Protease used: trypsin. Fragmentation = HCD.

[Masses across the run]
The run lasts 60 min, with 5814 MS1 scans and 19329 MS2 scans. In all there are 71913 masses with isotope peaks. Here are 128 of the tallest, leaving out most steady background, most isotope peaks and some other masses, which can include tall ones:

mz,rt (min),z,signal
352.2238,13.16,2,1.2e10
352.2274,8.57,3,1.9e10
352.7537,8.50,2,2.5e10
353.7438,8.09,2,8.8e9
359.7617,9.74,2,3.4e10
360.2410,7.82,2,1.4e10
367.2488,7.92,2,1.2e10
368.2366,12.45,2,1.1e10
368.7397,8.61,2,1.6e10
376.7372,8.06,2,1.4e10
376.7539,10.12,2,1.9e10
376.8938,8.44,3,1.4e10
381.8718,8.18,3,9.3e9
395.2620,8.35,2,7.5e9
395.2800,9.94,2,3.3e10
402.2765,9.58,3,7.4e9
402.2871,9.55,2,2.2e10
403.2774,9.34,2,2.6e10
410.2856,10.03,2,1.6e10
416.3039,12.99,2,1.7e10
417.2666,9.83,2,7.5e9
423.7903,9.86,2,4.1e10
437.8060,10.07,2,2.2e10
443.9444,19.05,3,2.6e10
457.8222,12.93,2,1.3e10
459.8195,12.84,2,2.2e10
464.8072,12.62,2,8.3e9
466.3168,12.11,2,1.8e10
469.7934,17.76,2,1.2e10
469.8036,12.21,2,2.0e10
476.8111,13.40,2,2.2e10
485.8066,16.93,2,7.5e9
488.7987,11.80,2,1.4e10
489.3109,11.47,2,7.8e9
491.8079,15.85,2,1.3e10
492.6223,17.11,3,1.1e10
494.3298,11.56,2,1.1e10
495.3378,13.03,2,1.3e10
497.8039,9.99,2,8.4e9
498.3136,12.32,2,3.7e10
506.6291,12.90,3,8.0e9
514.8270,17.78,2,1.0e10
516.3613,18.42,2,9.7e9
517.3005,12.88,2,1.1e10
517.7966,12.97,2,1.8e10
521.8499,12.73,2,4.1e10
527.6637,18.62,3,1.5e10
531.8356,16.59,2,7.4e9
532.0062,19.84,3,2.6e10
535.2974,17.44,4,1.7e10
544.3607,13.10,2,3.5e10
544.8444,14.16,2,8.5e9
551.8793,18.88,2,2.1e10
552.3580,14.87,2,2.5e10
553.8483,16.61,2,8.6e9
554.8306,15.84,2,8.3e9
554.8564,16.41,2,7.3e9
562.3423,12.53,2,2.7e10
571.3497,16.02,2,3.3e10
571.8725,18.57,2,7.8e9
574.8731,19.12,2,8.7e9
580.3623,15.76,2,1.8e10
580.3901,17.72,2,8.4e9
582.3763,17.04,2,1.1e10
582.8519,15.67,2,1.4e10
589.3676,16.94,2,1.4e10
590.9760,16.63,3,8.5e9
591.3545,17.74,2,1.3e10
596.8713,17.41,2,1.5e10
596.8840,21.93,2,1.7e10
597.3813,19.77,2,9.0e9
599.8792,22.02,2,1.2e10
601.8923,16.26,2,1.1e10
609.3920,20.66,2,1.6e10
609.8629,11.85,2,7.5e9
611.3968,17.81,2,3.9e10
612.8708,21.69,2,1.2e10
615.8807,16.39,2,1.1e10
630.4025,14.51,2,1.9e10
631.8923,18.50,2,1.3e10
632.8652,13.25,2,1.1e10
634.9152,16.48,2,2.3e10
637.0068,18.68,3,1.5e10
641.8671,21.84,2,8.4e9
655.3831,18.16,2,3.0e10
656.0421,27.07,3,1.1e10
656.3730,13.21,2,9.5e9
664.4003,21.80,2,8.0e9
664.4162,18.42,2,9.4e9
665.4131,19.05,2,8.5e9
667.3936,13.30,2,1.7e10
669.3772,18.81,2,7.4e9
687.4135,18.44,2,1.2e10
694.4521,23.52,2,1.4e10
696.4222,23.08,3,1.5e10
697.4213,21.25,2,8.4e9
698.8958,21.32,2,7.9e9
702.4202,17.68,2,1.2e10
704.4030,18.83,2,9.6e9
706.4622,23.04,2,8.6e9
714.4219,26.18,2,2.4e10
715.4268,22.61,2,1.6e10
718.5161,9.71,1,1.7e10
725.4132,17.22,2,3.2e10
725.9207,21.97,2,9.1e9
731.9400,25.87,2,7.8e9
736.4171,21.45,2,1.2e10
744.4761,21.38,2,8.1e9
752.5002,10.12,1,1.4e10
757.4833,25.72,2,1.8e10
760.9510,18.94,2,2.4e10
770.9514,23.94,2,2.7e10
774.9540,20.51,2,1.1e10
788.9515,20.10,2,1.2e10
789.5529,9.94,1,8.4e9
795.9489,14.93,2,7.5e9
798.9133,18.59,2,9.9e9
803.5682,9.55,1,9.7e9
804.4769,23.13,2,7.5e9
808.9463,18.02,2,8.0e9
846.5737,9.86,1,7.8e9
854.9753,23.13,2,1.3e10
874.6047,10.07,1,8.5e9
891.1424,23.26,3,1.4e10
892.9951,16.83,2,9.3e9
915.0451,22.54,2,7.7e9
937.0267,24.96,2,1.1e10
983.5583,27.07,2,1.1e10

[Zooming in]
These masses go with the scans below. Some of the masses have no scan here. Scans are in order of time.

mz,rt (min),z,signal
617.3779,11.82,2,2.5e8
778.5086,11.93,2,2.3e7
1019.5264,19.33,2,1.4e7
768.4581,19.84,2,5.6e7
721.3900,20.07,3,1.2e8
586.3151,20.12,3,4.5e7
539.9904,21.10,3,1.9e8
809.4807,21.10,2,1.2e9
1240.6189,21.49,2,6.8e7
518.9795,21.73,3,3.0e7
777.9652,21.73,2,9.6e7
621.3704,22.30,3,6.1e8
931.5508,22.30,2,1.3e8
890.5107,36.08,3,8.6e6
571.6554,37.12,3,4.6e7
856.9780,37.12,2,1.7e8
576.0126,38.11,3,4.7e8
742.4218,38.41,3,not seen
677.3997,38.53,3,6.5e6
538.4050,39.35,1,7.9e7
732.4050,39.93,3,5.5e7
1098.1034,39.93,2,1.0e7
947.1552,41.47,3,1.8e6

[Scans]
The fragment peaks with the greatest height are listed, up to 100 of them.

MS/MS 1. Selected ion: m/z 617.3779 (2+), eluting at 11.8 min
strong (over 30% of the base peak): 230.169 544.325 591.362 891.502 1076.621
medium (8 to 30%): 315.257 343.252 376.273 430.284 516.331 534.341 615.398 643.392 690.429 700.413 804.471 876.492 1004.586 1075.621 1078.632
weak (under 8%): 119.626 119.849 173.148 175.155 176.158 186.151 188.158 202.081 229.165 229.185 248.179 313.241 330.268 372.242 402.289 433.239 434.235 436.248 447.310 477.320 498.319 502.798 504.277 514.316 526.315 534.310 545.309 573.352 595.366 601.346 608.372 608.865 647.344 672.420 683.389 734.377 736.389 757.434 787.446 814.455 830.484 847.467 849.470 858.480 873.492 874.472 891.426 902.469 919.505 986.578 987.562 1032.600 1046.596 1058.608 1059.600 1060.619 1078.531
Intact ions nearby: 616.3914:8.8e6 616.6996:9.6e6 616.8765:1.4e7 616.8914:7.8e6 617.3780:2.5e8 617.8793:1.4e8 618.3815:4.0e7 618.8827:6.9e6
Assignments: y1 +K(+229.16) = 376.273 | y2 +T = 477.320 | y3 +G = 534.341 | y4 +G = 591.362 | y5 +V = 690.429 | y6 +N = 804.471 | y7 +S = 891.502 | b1 +(+229.16)-L = 343.252 | b2 +S = 430.284 | b3 +N = 544.325 | b4 +V = 643.392 | b5 +G = 700.413 | b6 +G = 757.434 | b7 +T = 858.480 | y4-H2O = 573.352 | y5-H2O = 672.420 | y6-NH3 = 787.446 | y7-H2O = 873.492 | y7-NH3 = 874.472 | b3-H2O = 526.315 | b5-NH3 = 683.389 | a1 = 315.257 | a2 = 402.289 | a3 = 516.331 | a4 = 615.398 | a7 = 830.484 | precursor-H2O²⁺ = 608.372 | precursor-NH3²⁺ = 608.865 | internal SN = 202.081 | intact tag = 230.169
Best hit: (+229.16)-LSNVGGTK(+229.16)
Assignment confidence: very strong, 99%

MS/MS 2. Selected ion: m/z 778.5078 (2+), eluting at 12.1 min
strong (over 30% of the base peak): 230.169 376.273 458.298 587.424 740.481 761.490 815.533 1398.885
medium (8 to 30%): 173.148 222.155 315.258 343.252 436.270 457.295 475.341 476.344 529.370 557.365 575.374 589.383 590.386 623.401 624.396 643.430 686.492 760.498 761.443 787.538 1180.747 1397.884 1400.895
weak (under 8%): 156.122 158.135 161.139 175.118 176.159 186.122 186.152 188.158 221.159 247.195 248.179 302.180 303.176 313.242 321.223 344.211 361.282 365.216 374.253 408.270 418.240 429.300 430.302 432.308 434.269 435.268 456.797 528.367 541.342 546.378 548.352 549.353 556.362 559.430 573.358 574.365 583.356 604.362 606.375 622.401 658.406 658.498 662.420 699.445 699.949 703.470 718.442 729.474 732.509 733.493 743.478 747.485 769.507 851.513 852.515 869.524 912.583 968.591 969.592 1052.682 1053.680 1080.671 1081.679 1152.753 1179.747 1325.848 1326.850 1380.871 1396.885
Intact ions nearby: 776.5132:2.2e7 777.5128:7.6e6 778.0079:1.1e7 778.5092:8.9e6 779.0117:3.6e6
Assignments: y1 +K(+229.16) = 376.273 | y2 +V = 475.341 | y3 +A = 546.378 | y4 +P = 643.430 | y5 +P = 740.481 | y6 +E = 869.524 | y6²⁺ = 435.268 | y7 +V = 968.591 | b1 +(+229.16)-K(+229.16) = 587.424 | b2 +V = 686.492 | b3 +E = 815.533 | b4 +P = 912.583 | b4²⁺ = 456.797 | b6 +PA = 1080.671 | b7 +V = 1179.747 | y3-H2O = 528.367 | y6-H2O = 851.513 | a1 = 559.430 | a2 = 658.498 | a3 = 787.538 | a6 = 1052.682 | internal PPAV = 365.216 | intact tag = 230.169 | b4²⁺ iso1 = 457.295 | y3-H2O iso1 = 529.370 | y6-H2O iso1 = 852.515 | y7 iso1 = 969.592 | a6 iso1 = 1053.680 | b6 iso1 = 1081.679 | b7 iso1 = 1180.747
Best hit: (+229.16)-K(+229.16)VEPPAVK(+229.16) via the M+1 peak
Assignment confidence: very strong, 99%

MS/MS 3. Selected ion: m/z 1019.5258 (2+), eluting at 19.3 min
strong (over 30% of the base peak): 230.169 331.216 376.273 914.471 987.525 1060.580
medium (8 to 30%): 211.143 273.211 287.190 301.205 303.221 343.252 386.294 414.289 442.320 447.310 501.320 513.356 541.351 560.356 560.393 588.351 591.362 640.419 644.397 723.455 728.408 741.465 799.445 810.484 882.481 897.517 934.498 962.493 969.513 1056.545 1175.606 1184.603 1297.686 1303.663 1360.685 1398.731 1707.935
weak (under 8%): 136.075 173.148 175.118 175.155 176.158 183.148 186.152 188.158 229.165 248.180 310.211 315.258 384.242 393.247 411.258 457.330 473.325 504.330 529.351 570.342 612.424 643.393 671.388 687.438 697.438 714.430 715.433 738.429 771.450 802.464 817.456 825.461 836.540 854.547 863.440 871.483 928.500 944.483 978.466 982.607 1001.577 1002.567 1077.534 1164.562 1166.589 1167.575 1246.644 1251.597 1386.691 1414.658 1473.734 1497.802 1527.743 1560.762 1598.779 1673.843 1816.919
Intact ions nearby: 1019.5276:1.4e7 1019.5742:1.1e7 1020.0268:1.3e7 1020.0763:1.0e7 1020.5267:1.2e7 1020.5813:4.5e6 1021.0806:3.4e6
Assignments: y1 +K(+229.16) = 376.273 | y2 +A = 447.310 | y3 +L = 560.393 | y4 +Y = 723.455 | y5 +S = 810.484 | y6 +S = 897.517 | y7 +Y = 1060.580 | y8 +N(+0.98) = 1175.606 | y9 +A = 1246.644 | y10 +G = 1303.663 | b1 +(+229.16)-A = 301.205 | b2 +L = 414.289 | b3 +S = 501.320 | b4 +S = 588.351 | b7 +M(+15.99)GA = 863.440 | b8 +N(+0.98) = 978.466 | y11-CH4SO = 1386.691 | y12-CH4SO = 1473.734 | y13-CH4SO = 1560.762 | y14-CH4SO = 1673.843 | b4-H2O = 570.342 | b5-CH4SO = 671.388 | b6-CH4SO = 728.408 | b7-CH4SO = 799.445 | b8-CH4SO = 914.471 | b9-CH4SO = 1077.534 | b10-CH4SO = 1164.562 | b11-CH4SO = 1251.597 | b12-CH4SO = 1414.658 | b13-CH4SO = 1527.743 | b14-CH4SO = 1598.779 | a1 = 273.211 | a2 = 386.294 | a3 = 473.325 | a4 = 560.356 | precursor-CH4SO²⁺ = 987.525 | immonium Y = 136.075 | intact tag = 230.169
Best hit: (+229.16)-ALSSM(+15.99)GAN(+0.98)YSSYLAK(+229.16)
Assignment confidence: very strong, 99%

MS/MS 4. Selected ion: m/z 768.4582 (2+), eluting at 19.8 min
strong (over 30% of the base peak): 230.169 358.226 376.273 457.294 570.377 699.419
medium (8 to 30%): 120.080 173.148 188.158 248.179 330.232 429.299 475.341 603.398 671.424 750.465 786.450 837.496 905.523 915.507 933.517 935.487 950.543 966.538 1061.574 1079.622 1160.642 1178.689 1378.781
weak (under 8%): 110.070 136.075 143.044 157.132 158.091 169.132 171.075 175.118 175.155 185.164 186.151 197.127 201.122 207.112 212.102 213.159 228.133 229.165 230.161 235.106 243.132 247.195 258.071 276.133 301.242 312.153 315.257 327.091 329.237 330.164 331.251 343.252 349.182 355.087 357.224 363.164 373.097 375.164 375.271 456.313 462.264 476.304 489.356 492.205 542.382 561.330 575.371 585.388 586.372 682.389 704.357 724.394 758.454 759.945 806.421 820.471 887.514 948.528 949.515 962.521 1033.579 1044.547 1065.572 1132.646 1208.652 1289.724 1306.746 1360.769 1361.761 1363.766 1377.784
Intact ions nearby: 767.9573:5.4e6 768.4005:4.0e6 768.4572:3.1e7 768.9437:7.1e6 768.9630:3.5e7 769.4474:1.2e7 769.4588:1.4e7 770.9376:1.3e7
Assignments: y1 +K(+229.16) = 376.273 | y2 +V = 475.341 | y3 +Q = 603.398 | y4 +F = 750.465 | y5 +S = 837.496 | y6 +E = 966.538 | y7 +L = 1079.622 | y8 +V = 1178.689 | b1 +(+229.16)-Q = 358.226 | b2 +V = 457.294 | b3 +L = 570.377 | b4 +E = 699.419 | b5 +S = 786.450 | b6 +F = 933.517 | b7 +Q = 1061.574 | b8 +V = 1160.642 | y3-H2O = 585.388 | y3-NH3 = 586.372 | y5-NH3 = 820.471 | y6-H2O = 948.528 | y6-NH3 = 949.515 | b4-NH3 = 682.389 | b6-H2O = 915.507 | b7-NH3 = 1044.547 | a1 = 330.232 | a2 = 429.299 | a3 = 542.382 | a4 = 671.424 | a5 = 758.454 | a6 = 905.523 | a7 = 1033.579 | a8 = 1132.646 | precursor-NH3²⁺ = 759.945 | internal VL-CO = 185.164 | internal SF-CO = 207.112 | internal VL = 213.159 | internal QV = 228.133 | internal SF = 235.106 | internal LE = 243.132 | internal FQ = 276.133 | internal LES-H2O = 312.153 | internal LES = 330.164 | internal SFQ = 363.164 | internal ESFQ = 492.205 | immonium F = 120.080 | intact tag = 230.169
Best hit: (+229.16)-QVLESFQVK(+229.16)
Assignment confidence: very strong, 99%

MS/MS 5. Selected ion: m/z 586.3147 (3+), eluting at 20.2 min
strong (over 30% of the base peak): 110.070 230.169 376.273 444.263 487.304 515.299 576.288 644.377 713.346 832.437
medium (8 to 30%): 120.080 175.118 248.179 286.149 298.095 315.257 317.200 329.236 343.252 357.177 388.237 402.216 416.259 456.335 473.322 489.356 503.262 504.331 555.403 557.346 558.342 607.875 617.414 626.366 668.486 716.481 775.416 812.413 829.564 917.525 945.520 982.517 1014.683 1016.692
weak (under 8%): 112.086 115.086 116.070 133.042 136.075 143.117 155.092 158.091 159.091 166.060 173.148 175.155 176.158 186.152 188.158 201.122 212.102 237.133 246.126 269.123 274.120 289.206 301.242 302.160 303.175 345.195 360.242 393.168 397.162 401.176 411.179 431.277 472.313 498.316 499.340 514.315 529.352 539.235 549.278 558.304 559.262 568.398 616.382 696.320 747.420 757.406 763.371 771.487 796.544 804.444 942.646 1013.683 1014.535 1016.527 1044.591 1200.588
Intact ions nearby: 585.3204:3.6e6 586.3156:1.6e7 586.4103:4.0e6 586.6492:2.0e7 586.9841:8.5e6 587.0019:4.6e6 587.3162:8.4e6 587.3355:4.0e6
Assignments: y1 +R = 175.118 | y2 +Q = 303.175 | y3 +I = 416.259 | y4 +C(+57.02) = 576.288 | y5 +H = 713.346 | y5²⁺ = 357.177 | y6 +V = 812.413 | y8 +GL = 982.517 | y10 +SM = 1200.588 | b1 +(+229.16)-V = 329.236 | b2 +D = 444.263 | b3 +I = 557.346 | b4 +S = 644.377 | b5 +M = 775.416 | b6 +G = 832.437 | b7 +L = 945.520 | b8 +V = 1044.591 | y1-NH3 = 158.091 | y2-NH3 = 286.149 | y4-NH3 = 559.262 | y5-NH3 = 696.320 | b4-H2O = 626.366 | b5-H2O = 757.406 | a1 = 301.242 | a3 = 529.352 | a4 = 616.382 | a5 = 747.420 | a6 = 804.444 | a7 = 917.525 | internal VHC(+57.02) = 397.162 | internal HC(+57.02)I = 411.179 | internal HC(+57.02)IQ = 539.235 | immonium H = 110.070 | immonium R-NH3 = 112.086 | immonium C(cam) = 133.042 | intact tag = 230.169
Best hit: (+229.16)-VDISMGLVHC(+57.02)IQR
Assignment confidence: very strong, 99%

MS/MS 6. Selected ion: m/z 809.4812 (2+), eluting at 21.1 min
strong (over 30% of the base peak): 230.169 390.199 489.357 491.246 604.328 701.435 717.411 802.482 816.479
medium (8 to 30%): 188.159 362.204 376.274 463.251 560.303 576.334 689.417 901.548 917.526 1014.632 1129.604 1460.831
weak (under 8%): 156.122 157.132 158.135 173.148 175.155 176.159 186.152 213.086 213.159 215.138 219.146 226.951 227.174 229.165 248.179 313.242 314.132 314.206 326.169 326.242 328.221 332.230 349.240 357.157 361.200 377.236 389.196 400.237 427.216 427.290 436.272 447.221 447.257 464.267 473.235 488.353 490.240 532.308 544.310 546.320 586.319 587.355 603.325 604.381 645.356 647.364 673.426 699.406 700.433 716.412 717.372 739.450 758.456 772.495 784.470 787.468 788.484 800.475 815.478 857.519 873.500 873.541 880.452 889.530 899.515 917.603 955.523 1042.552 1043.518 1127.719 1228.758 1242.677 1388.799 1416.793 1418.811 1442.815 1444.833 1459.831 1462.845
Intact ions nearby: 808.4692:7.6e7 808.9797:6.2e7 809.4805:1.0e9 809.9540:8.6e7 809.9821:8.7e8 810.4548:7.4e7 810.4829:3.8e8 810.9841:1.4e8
Assignments: y1 +K(+229.16) = 376.274 | y2 +L = 489.357 | y3 +D = 604.381 | y4 +P = 701.435 | y5 +T = 802.482 | y6 +V = 901.548 | y7 +L = 1014.632 | y8 +L = 1127.719 | y9 +T = 1228.758 | b1 +(+229.16)-C(+57.02) = 390.199 | b2 +T = 491.246 | b3 +L = 604.328 | b4 +L = 717.411 | b5 +V = 816.479 | b6 +T = 917.526 | b8 +PD = 1129.604 | b9 +L = 1242.677 | y3-NH3 = 587.355 | y5-H2O = 784.470 | b2-H2O = 473.235 | b3-H2O = 586.319 | b4-H2O = 699.406 | b6-H2O = 899.515 | a1 = 362.204 | a2 = 463.251 | a3 = 576.334 | a4 = 689.417 | a5 = 788.484 | a6 = 889.530 | precursor-H2O²⁺ = 800.475 | internal PD = 213.086 | internal LV = 213.159 | internal TL = 215.138 | internal LL = 227.174 | internal TPD = 314.132 | internal LVT = 314.206 | internal PDL = 326.169 | internal LLV = 326.242 | internal TLL = 328.221 | internal TPDL = 427.216 | internal TLLV = 427.290 | intact tag = 230.169
Best hit: (+229.16)-C(+57.02)TLLVTPDLK(+229.16)
Assignment confidence: very strong, 99%
Probable co-eluting peptide: (+229.16)-FSISTDYSLK(+229.16) [z=2] - b2 = 464.267 | y4 = 739.450 | b6 = 880.452 | y6 = 955.523 | y7 = 1042.552 | b7 = 1043.518

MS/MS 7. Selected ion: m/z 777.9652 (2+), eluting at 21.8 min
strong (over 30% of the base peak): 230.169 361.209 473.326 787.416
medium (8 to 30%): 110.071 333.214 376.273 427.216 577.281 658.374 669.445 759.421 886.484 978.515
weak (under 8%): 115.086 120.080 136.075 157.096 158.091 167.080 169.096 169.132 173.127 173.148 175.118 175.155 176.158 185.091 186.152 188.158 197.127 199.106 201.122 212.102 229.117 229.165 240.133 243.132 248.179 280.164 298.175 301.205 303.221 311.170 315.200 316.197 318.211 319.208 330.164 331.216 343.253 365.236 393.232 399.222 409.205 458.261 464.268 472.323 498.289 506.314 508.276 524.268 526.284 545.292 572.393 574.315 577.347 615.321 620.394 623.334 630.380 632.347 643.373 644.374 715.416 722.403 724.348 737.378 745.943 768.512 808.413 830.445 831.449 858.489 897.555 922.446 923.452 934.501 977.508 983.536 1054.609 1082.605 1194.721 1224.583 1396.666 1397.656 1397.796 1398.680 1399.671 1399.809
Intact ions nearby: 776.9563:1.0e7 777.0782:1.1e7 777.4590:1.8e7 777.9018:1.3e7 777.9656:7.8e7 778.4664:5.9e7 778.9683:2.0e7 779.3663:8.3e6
Assignments: y1 +K(+229.16) = 376.273 | y2 +P = 473.326 | y3 +V = 572.393 | y4 +P = 669.445 | y5 +V = 768.512 | y6 +E = 897.555 | y9 +PSL = 1194.721 | b1 +(+229.16)-M = 361.209 | b2 +P = 458.261 | b3 +S = 545.292 | b4 +L = 658.374 | b5 +E = 787.416 | b6 +V = 886.484 | b7 +P = 983.536 | b8 +V = 1082.605 | a1 = 333.214 | a4 = 630.380 | a5 = 759.421 | a6 = 858.489 | a8 = 1054.609 | internal PS-CO = 157.096 | internal PS-H2O = 167.080 | internal VP-CO = 169.132 | internal SL-CO = 173.127 | internal PS = 185.091 | internal VP = 197.127 | internal SL = 201.122 | internal EV = 229.117 | internal LE = 243.132 | internal PSL-H2O = 280.164 | internal PSL = 298.175 | internal SLE = 330.164 | internal PSLE = 427.216 | internal PSLEV = 526.284 | internal PSLEVP = 623.334 | intact tag = 230.169
Best hit: (+229.16)-MPSLEVPVPK(+229.16)
Assignment confidence: very strong, 99%

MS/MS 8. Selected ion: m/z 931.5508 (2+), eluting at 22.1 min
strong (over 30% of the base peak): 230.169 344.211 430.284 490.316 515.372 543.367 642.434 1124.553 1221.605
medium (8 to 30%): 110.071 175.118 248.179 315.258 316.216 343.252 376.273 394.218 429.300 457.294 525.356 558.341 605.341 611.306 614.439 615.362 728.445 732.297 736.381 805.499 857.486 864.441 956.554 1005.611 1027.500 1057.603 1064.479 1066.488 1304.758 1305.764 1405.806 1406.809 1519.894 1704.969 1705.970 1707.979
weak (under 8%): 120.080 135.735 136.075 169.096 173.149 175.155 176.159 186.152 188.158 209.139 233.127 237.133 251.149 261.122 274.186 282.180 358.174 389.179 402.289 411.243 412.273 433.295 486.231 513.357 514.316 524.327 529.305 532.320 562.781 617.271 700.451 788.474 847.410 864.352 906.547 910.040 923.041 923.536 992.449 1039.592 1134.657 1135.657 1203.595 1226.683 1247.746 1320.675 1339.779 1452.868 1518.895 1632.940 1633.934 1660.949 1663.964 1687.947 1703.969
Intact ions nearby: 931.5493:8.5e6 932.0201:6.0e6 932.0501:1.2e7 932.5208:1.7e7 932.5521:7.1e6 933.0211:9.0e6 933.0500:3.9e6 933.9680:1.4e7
Assignments: y1 +R = 175.118 | y2 +V = 274.186 | y3 +H = 411.243 | y4 +L = 524.327 | y7 +PAL = 805.499 | y8 +T = 906.547 | y9 +V = 1005.611 | y10 +E = 1134.657 | y11 +L = 1247.746 | y12 +G = 1304.758 | y13 +T = 1405.806 | y14 +L = 1518.895 | b1 +(+229.16)-N = 344.211 | b2 +L = 457.294 | b3 +T = 558.341 | b4 +G = 615.362 | b5 +L = 728.445 | b6 +E = 857.486 | b7 +V = 956.554 | b8 +T = 1057.603 | y3-NH3 = 394.218 | y7-NH3 = 788.474 | b8-H2O = 1039.592 | a1 = 316.216 | a2 = 429.300 | a5 = 700.451 | precursor-NH3²⁺ = 923.041 | internal PAL = 282.180 | internal PALLH = 532.320 | immonium H = 110.071 | intact tag = 230.169 | precursor-NH3²⁺ iso1 = 923.536 | y10 iso1 = 1135.657 | y12 iso1 = 1305.764
Best hit: (+229.16)-NLTGLEVTPALLHVR
Assignment confidence: very strong, 99%

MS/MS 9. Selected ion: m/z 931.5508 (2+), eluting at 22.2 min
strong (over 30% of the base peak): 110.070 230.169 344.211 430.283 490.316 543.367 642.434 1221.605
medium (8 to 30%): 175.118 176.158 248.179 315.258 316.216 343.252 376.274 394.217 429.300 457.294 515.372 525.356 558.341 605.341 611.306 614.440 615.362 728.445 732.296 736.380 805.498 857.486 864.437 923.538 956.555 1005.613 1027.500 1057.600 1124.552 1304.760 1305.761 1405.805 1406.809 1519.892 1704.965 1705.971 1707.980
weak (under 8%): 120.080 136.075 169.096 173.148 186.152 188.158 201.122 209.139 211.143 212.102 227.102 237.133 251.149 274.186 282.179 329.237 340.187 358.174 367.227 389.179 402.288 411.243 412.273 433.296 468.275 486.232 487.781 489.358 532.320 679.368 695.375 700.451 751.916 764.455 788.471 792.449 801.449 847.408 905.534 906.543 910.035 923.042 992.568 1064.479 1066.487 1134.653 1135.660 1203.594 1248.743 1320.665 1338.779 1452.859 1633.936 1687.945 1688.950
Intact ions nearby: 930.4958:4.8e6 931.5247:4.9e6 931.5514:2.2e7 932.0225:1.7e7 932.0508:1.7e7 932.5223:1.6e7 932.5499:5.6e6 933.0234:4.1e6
Same precursor as scan 8 and at about the same time. Shared peaks include scan 8's y2, y3, y7, y8, y9, y10, y12 and y13.
Assignments: y1 +R = 175.118 | y2 +V = 274.186 | y3 +H = 411.243 | y7 = 805.498 | y8 +T = 906.543 | y9 +V = 1005.613 | y10 +E = 1134.653 | y12 +GL = 1304.760 | y13 +T = 1405.805 | b1 +(+229.16)-N = 344.211 | b2 +L = 457.294 | b3 +T = 558.341 | b4 +G = 615.362 | b5 +L = 728.445 | b6 +E = 857.486 | b7 +V = 956.555 | b8 +T = 1057.600 | b11 +PAL = 1338.779 | y3-NH3 = 394.217 | y7-NH3 = 788.471 | a1 = 316.216 | a2 = 429.300 | a5 = 700.451 | precursor-NH3²⁺ = 923.042 | internal PAL = 282.179 | internal PALLH = 532.320 | immonium H = 110.070 | intact tag = 230.169 | precursor-NH3²⁺ iso1 = 923.538 | y10 iso1 = 1135.660 | y12 iso1 = 1305.761 | y13 iso1 = 1406.809
Best hit: (+229.16)-NLTGLEVTPALLHVR
Assignment confidence: very strong, 99%

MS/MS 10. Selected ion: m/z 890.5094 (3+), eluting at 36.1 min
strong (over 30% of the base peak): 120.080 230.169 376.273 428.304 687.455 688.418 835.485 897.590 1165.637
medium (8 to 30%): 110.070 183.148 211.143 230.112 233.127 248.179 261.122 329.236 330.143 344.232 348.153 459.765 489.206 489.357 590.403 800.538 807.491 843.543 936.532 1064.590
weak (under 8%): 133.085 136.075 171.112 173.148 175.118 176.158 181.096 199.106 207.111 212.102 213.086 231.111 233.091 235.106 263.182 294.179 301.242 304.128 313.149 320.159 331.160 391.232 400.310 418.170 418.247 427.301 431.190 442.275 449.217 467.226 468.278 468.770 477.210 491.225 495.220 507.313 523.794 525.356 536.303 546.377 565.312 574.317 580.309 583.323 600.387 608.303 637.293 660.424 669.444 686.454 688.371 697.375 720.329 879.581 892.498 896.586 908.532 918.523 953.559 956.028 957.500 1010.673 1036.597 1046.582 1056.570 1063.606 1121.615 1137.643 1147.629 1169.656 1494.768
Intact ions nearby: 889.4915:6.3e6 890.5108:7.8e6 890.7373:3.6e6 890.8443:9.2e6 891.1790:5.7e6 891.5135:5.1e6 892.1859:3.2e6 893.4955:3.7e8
Assignments: y1 +K(+229.16) = 376.273 | y2 +I = 489.357 | y3 +T = 590.403 | y4 +P = 687.455 | y4²⁺ = 344.232 | y5 +L = 800.538 | y6 +P = 897.590 | y7 +L = 1010.673 | y17²⁺ = 1121.615 | b1 +(+229.16)-V = 329.236 | b2 +V = 428.304 | b3 +P = 525.356 | b4 +Y = 688.418 | b5 +F = 835.485 | b6 +T = 936.532 | b7 +Q = 1064.590 | b8 +T = 1165.637 | y4-H2O = 669.444 | y6-H2O = 879.581 | b6-H2O = 918.523 | b7-H2O = 1046.582 | b8-H2O = 1147.629 | b11-H2O = 1494.768 | a1 = 301.242 | a2 = 400.310 | a4 = 660.424 | a5 = 807.491 | a6 = 908.532 | a7 = 1036.597 | a8 = 1137.643 | internal TP-CO = 171.112 | internal TP-H2O = 181.096 | internal LP-CO = 183.148 | internal TP = 199.106 | internal SF-CO = 207.111 | internal LP = 211.143 | internal TQ-H2O = 212.102 | internal TQ = 230.112 | internal PY-CO = 233.127 | internal SF = 235.106 | internal PY = 261.122 | internal TQT-H2O = 313.149 | internal PYS-H2O = 330.143 | internal TQT = 331.160 | internal PYS = 348.153 | internal PYSF = 495.220 | internal PYSFL = 608.303 | internal PYFTQ = 637.293 | immonium F = 120.080 | immonium Y = 136.075 | intact tag = 230.169
Best hit: (+229.16)-VVPYFTQTPYSFLPLPTIK(+229.16)
Assignment confidence: very strong, 99%

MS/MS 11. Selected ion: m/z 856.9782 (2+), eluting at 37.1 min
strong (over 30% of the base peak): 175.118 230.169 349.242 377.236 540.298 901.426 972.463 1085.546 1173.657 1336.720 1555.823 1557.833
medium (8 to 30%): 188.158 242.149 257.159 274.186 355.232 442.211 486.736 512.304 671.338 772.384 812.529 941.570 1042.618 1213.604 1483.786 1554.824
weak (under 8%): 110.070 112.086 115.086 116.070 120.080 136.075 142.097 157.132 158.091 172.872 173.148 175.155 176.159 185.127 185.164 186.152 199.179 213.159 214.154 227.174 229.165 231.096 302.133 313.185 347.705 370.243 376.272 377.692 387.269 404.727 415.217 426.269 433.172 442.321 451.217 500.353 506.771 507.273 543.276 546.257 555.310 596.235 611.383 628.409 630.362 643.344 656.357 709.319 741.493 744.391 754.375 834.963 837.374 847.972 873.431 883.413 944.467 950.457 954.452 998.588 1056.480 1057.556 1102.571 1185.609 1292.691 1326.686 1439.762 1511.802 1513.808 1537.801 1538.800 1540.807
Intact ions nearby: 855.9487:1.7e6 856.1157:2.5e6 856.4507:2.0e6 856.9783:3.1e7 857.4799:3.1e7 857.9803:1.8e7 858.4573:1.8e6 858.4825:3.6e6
Assignments: y1 +R = 175.118 | y2 +V = 274.186 | y3 +I = 387.269 | y4 +L = 500.353 | y5 +Q = 628.409 | y6 +I = 741.493 | y7 +A = 812.529 | y8 +E = 941.570 | y9 +T = 1042.618 | y10 +M = 1173.657 | y11 +Y = 1336.720 | b1 +(+229.16)-F = 377.236 | b2 +Y = 540.298 | b3 +M = 671.338 | b4 +T = 772.384 | b5 +E = 901.426 | b6 +A = 972.463 | b7 +I = 1085.546 | b8 +Q = 1213.604 | b9 +L = 1326.686 | b10 +I = 1439.762 | y1-NH3 = 158.091 | y2-NH3 = 257.159 | y3-NH3 = 370.243 | y5-NH3 = 611.383 | b4-H2O = 754.375 | b5-H2O = 883.413 | b6-H2O = 954.452 | a1 = 349.242 | a2 = 512.304 | a3 = 643.344 | a4 = 744.391 | a5 = 873.431 | a6 = 944.467 | a7 = 1057.556 | a8 = 1185.609 | precursor-H2O²⁺ = 847.972 | internal AI-CO = 157.132 | internal AI = 185.127 | internal IV-CO = 185.164 | internal LI-CO = 199.179 | internal IV = 213.159 | internal IQ-CO = 214.154 | internal LI = 227.174 | internal TE = 231.096 | internal IQ = 242.149 | internal TEA = 302.133 | internal AIQ = 313.185 | internal IQL = 355.232 | internal TEAI = 415.217 | internal AIQL = 426.269 | internal MTEA = 433.172 | immonium R-NH3 = 112.086 | immonium F = 120.080 | immonium Y = 136.075 | intact tag = 230.169
Best hit: (+229.16)-FYMTEAIQLIVR
Assignment confidence: very strong, 99%

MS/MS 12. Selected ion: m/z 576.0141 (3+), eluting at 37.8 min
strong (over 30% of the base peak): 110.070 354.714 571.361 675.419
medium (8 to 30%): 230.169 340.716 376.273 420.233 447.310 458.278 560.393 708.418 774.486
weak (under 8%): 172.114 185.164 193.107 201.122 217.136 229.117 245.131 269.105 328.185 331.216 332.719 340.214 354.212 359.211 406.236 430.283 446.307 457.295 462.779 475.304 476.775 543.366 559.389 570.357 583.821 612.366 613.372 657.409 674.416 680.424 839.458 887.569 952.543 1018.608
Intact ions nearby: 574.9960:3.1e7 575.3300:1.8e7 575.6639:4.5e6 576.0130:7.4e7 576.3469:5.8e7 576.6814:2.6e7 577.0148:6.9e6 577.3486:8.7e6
Assignments: y1 +K(+229.16) = 376.273 | y2 +A = 447.310 | y3 +L = 560.393 | y4 +D = 675.419 | y5 +V = 774.486 | y6 +L = 887.569 | y7 +M = 1018.608 | b1 +(+229.16)-E = 359.211 | b2 +V = 458.278 | b3 +L = 571.361 | b4 +H = 708.418 | b4²⁺ = 354.714 | b5 +M = 839.458 | b5²⁺ = 420.233 | b6 +L = 952.543 | b6²⁺ = 476.775 | b8²⁺ +VD = 583.821 | y4-H2O = 657.409 | a1 = 331.216 | a2 = 430.283 | a3 = 543.366 | a4 = 680.424 | internal DL-CO = 201.122 | internal ML-CO = 217.136 | internal DL = 229.117 | internal ML = 245.131 | internal HM = 269.105 | internal LVD = 328.185 | immonium H = 110.070 | intact tag = 230.169
Best hit: (+229.16)-EVLHMLVDLAK(+229.16)
Assignment confidence: very strong, 99%

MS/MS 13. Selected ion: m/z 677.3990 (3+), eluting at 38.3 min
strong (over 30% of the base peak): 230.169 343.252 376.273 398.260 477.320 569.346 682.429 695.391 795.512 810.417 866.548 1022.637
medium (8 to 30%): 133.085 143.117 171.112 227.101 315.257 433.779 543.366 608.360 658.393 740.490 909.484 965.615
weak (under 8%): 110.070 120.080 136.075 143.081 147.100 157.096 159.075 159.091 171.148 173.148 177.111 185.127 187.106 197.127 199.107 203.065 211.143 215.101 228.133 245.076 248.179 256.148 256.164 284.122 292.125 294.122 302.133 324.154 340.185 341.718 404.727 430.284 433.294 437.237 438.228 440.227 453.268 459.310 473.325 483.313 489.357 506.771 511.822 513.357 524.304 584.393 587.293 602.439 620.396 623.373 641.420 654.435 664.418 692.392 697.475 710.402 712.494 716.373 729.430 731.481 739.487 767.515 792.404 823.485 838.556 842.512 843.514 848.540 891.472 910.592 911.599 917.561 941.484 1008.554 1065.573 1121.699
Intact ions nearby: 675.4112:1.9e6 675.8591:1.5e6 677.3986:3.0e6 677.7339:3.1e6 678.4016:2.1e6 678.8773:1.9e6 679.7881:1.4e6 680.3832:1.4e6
Assignments: y1 +K(+229.16) = 376.273 | y2 +T = 477.320 | y3 +M = 608.360 | y4 +S = 695.391 | y5 +D = 810.417 | y6 +V = 909.484 | y7 +V = 1008.554 | y8 +G = 1065.573 | b1 +(+229.16)-I = 343.252 | b3 +PE = 569.346 | b4 +L = 682.429 | b5 +L = 795.512 | b6 +A = 866.548 | b7 +V = 965.615 | b8 +G = 1022.637 | b9 +V = 1121.699 | y2-H2O = 459.310 | y5-H2O = 792.404 | y6-H2O = 891.472 | b4-H2O = 664.418 | b6-H2O = 848.540 | a1 = 315.257 | a4 = 654.435 | a5 = 767.515 | a6 = 838.556 | internal AV-CO = 143.117 | internal VG = 157.096 | internal AV = 171.112 | internal LA = 185.127 | internal VD-CO = 187.106 | internal PE-CO = 199.107 | internal DS = 203.065 | internal VD = 215.101 | internal PE = 227.101 | internal AVG = 228.133 | internal VGV = 256.164 | internal VDS-H2O = 284.122 | internal VDS = 302.133 | internal PEL = 340.185 | internal PELL = 453.268 | internal PELLA = 524.304 | internal PELLAV = 623.373 | intact tag = 230.169
Best hit: (+229.16)-IPELLAVGVVDSMTK(+229.16)
Assignment confidence: very strong, 99%

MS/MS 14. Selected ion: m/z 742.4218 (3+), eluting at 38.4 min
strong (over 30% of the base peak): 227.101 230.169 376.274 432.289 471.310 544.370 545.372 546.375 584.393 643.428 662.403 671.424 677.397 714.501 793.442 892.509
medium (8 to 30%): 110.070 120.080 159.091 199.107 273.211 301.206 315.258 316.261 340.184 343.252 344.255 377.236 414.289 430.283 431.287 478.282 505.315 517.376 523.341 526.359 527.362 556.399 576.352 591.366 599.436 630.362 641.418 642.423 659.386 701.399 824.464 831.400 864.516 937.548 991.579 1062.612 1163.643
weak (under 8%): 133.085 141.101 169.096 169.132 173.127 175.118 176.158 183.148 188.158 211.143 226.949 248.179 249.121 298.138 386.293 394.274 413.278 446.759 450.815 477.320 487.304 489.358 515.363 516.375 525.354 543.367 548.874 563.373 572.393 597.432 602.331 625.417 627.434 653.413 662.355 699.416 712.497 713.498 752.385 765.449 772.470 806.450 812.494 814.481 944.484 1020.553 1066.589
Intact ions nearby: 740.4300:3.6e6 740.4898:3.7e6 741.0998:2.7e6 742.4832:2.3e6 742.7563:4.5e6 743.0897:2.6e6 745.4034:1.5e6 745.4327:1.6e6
Assignments: y1 +K(+229.16) = 376.274 | y2 +E = 505.315 | y3 +A = 576.352 | y4 +T = 677.397 | y5 +F = 824.464 | y6 +L = 937.548 | y7 +E = 1066.589 | y8 +P = 1163.643 | b1 +(+229.16)-F = 377.236 | b2 +T = 478.282 | b3 +I = 591.366 | b4 +A = 662.403 | b5 +M = 793.442 | b6 +V = 892.509 | b7 +V = 991.579 | b8 +A = 1062.612 | y2-H2O = 487.304 | y4-H2O = 659.386 | y5-H2O = 806.450 | a3 = 563.373 | a5 = 765.449 | a6 = 864.516 | internal APE = 298.138 | internal PEL = 340.184 | immonium F = 120.080 | intact tag = 230.169
Best hit: (+229.16)-FTIAMVVAPELFTAEK(+229.16)
Assignment confidence: very strong, 99%

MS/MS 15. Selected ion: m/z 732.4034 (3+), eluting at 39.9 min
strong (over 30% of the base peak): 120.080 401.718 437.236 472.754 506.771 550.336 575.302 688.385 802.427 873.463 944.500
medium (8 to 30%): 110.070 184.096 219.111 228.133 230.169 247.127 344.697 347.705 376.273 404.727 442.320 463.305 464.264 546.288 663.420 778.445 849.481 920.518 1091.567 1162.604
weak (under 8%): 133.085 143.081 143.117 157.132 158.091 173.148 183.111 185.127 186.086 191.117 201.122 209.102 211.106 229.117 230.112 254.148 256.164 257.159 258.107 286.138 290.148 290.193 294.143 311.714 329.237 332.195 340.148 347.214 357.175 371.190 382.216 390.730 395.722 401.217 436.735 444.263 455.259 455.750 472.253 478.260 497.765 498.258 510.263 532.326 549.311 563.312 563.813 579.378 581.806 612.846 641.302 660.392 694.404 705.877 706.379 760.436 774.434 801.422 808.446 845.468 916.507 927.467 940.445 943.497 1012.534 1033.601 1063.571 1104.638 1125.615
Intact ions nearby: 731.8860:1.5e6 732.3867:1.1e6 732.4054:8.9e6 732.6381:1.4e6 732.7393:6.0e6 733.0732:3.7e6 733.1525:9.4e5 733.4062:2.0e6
Assignments: y1 +K(+229.16) = 376.273 | y2 +S = 463.305 | y3 +S = 550.336 | y4 +I = 663.420 | y5 +D = 778.445 | y6 +A = 849.481 | y7 +A = 920.518 | y8 +L = 1033.601 | y9 +A = 1104.638 | b2 +(+229.16)-DV = 444.263 | b3 +M = 575.302 | b4 +L = 688.385 | b5 +N = 802.427 | b6 +A = 873.463 | b7 +A = 944.500 | b8 +F = 1091.567 | b9 +A = 1162.604 | y3-H2O = 532.326 | y5-H2O = 760.436 | b7-NH3 = 927.467 | a4 = 660.392 | a5 = 774.434 | a6 = 845.468 | a7 = 916.507 | a8 = 1063.571 | internal AA = 143.081 | internal AL-CO = 157.132 | internal NA-CO = 158.091 | internal IS-H2O = 183.111 | internal AL = 185.127 | internal NA = 186.086 | internal AF-CO = 191.117 | internal IS = 201.122 | internal AF = 219.111 | internal LN = 228.133 | internal DI = 229.117 | internal ALA = 256.164 | internal AAD = 258.107 | internal AAF = 290.148 | internal FAL = 332.195 | internal LAAD = 371.190 | immonium F = 120.080 | intact tag = 230.169
Best hit: (+229.16)-DVMLNAAFALAADISSK(+229.16)
Assignment confidence: very strong, 98%

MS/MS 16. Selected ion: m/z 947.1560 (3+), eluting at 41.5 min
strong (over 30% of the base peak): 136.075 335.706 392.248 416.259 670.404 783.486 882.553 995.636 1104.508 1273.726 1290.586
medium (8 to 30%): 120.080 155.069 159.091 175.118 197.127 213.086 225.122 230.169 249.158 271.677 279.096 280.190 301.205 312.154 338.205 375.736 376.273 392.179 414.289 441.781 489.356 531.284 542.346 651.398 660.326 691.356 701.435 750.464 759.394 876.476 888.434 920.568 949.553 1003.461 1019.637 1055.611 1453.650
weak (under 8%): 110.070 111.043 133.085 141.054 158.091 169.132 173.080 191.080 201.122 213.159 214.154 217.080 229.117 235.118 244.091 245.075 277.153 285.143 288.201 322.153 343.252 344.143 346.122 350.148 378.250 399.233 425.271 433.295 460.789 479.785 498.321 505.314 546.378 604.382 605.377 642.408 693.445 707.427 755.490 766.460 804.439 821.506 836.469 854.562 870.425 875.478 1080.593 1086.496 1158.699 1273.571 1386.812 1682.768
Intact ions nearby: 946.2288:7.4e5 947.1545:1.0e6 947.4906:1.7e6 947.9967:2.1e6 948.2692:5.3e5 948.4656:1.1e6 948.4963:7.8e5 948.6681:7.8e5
Assignments: y1 +R = 175.118 | y2 +L = 288.201 | y3 +Q = 416.259 | y4 +D = 531.284 | y5 +E = 660.326 | y6 +V = 759.394 | y7 +E = 888.434 | y8 +D = 1003.461 | y9 +T = 1104.508 | y10 +W = 1290.586 | y11 +Y = 1453.650 | b1 +(+229.16)-A = 301.205 | b2 +L = 414.289 | b3 +Q = 542.346 | b4 +Q = 670.404 | b5 +L = 783.486 | b6 +V = 882.553 | b7 +L = 995.636 | b8 +Y = 1158.699 | b9 +D = 1273.726 | b10 +I = 1386.812 | y1-NH3 = 158.091 | y3-NH3 = 399.233 | y5-NH3²⁺ = 322.153 | y7-H2O = 870.425 | y9-H2O = 1086.496 | y10-NH3 = 1273.571 | b5-NH3 = 766.460 | a4 = 642.408 | a5 = 755.490 | a6 = 854.562 | internal DI-CO = 201.122 | internal LV = 213.159 | internal TD = 217.080 | internal DI = 229.117 | internal DQ = 244.091 | internal DE = 245.075 | internal LY-CO = 249.158 | internal LY = 277.153 | internal YD = 279.096 | internal DEV = 344.143 | internal TDE = 346.122 | internal YW = 350.148 | internal LYD = 392.179 | immonium Y = 136.075 | immonium W = 159.091 | intact tag = 230.169
Best hit: (+229.16)-ALQQLVLYDIYWTDEVEDQLR
Assignment confidence: very strong, 99%

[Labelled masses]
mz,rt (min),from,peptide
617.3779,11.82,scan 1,(+229.16)-LSNVGGTK(+229.16)
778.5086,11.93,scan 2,(+229.16)-K(+229.16)VEPPAVK(+229.16) via the M+1 peak
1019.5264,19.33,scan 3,(+229.16)-ALSSM(+15.99)GAN(+0.98)YSSYLAK(+229.16)
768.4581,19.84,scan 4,(+229.16)-QVLESFQVK(+229.16)
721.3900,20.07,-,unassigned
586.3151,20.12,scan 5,(+229.16)-VDISMGLVHC(+57.02)IQR
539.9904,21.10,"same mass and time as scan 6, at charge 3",(+229.16)-C(+57.02)TLLVTPDLK(+229.16)
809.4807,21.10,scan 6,(+229.16)-C(+57.02)TLLVTPDLK(+229.16)
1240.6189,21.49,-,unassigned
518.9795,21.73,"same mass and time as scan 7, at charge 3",(+229.16)-MPSLEVPVPK(+229.16)
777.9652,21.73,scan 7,(+229.16)-MPSLEVPVPK(+229.16)
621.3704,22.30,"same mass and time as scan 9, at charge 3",(+229.16)-NLTGLEVTPALLHVR
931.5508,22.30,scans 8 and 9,(+229.16)-NLTGLEVTPALLHVR
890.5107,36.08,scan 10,(+229.16)-VVPYFTQTPYSFLPLPTIK(+229.16)
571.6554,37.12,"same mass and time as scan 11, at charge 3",(+229.16)-FYMTEAIQLIVR
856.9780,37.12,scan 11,(+229.16)-FYMTEAIQLIVR
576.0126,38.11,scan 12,(+229.16)-EVLHMLVDLAK(+229.16)
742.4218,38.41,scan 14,(+229.16)-FTIAMVVAPELFTAEK(+229.16)
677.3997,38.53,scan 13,(+229.16)-IPELLAVGVVDSMTK(+229.16)
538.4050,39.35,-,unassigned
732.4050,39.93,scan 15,(+229.16)-DVMLNAAFALAADISSK(+229.16)
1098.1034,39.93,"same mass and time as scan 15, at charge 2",(+229.16)-DVMLNAAFALAADISSK(+229.16)
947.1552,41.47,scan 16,(+229.16)-ALQQLVLYDIYWTDEVEDQLR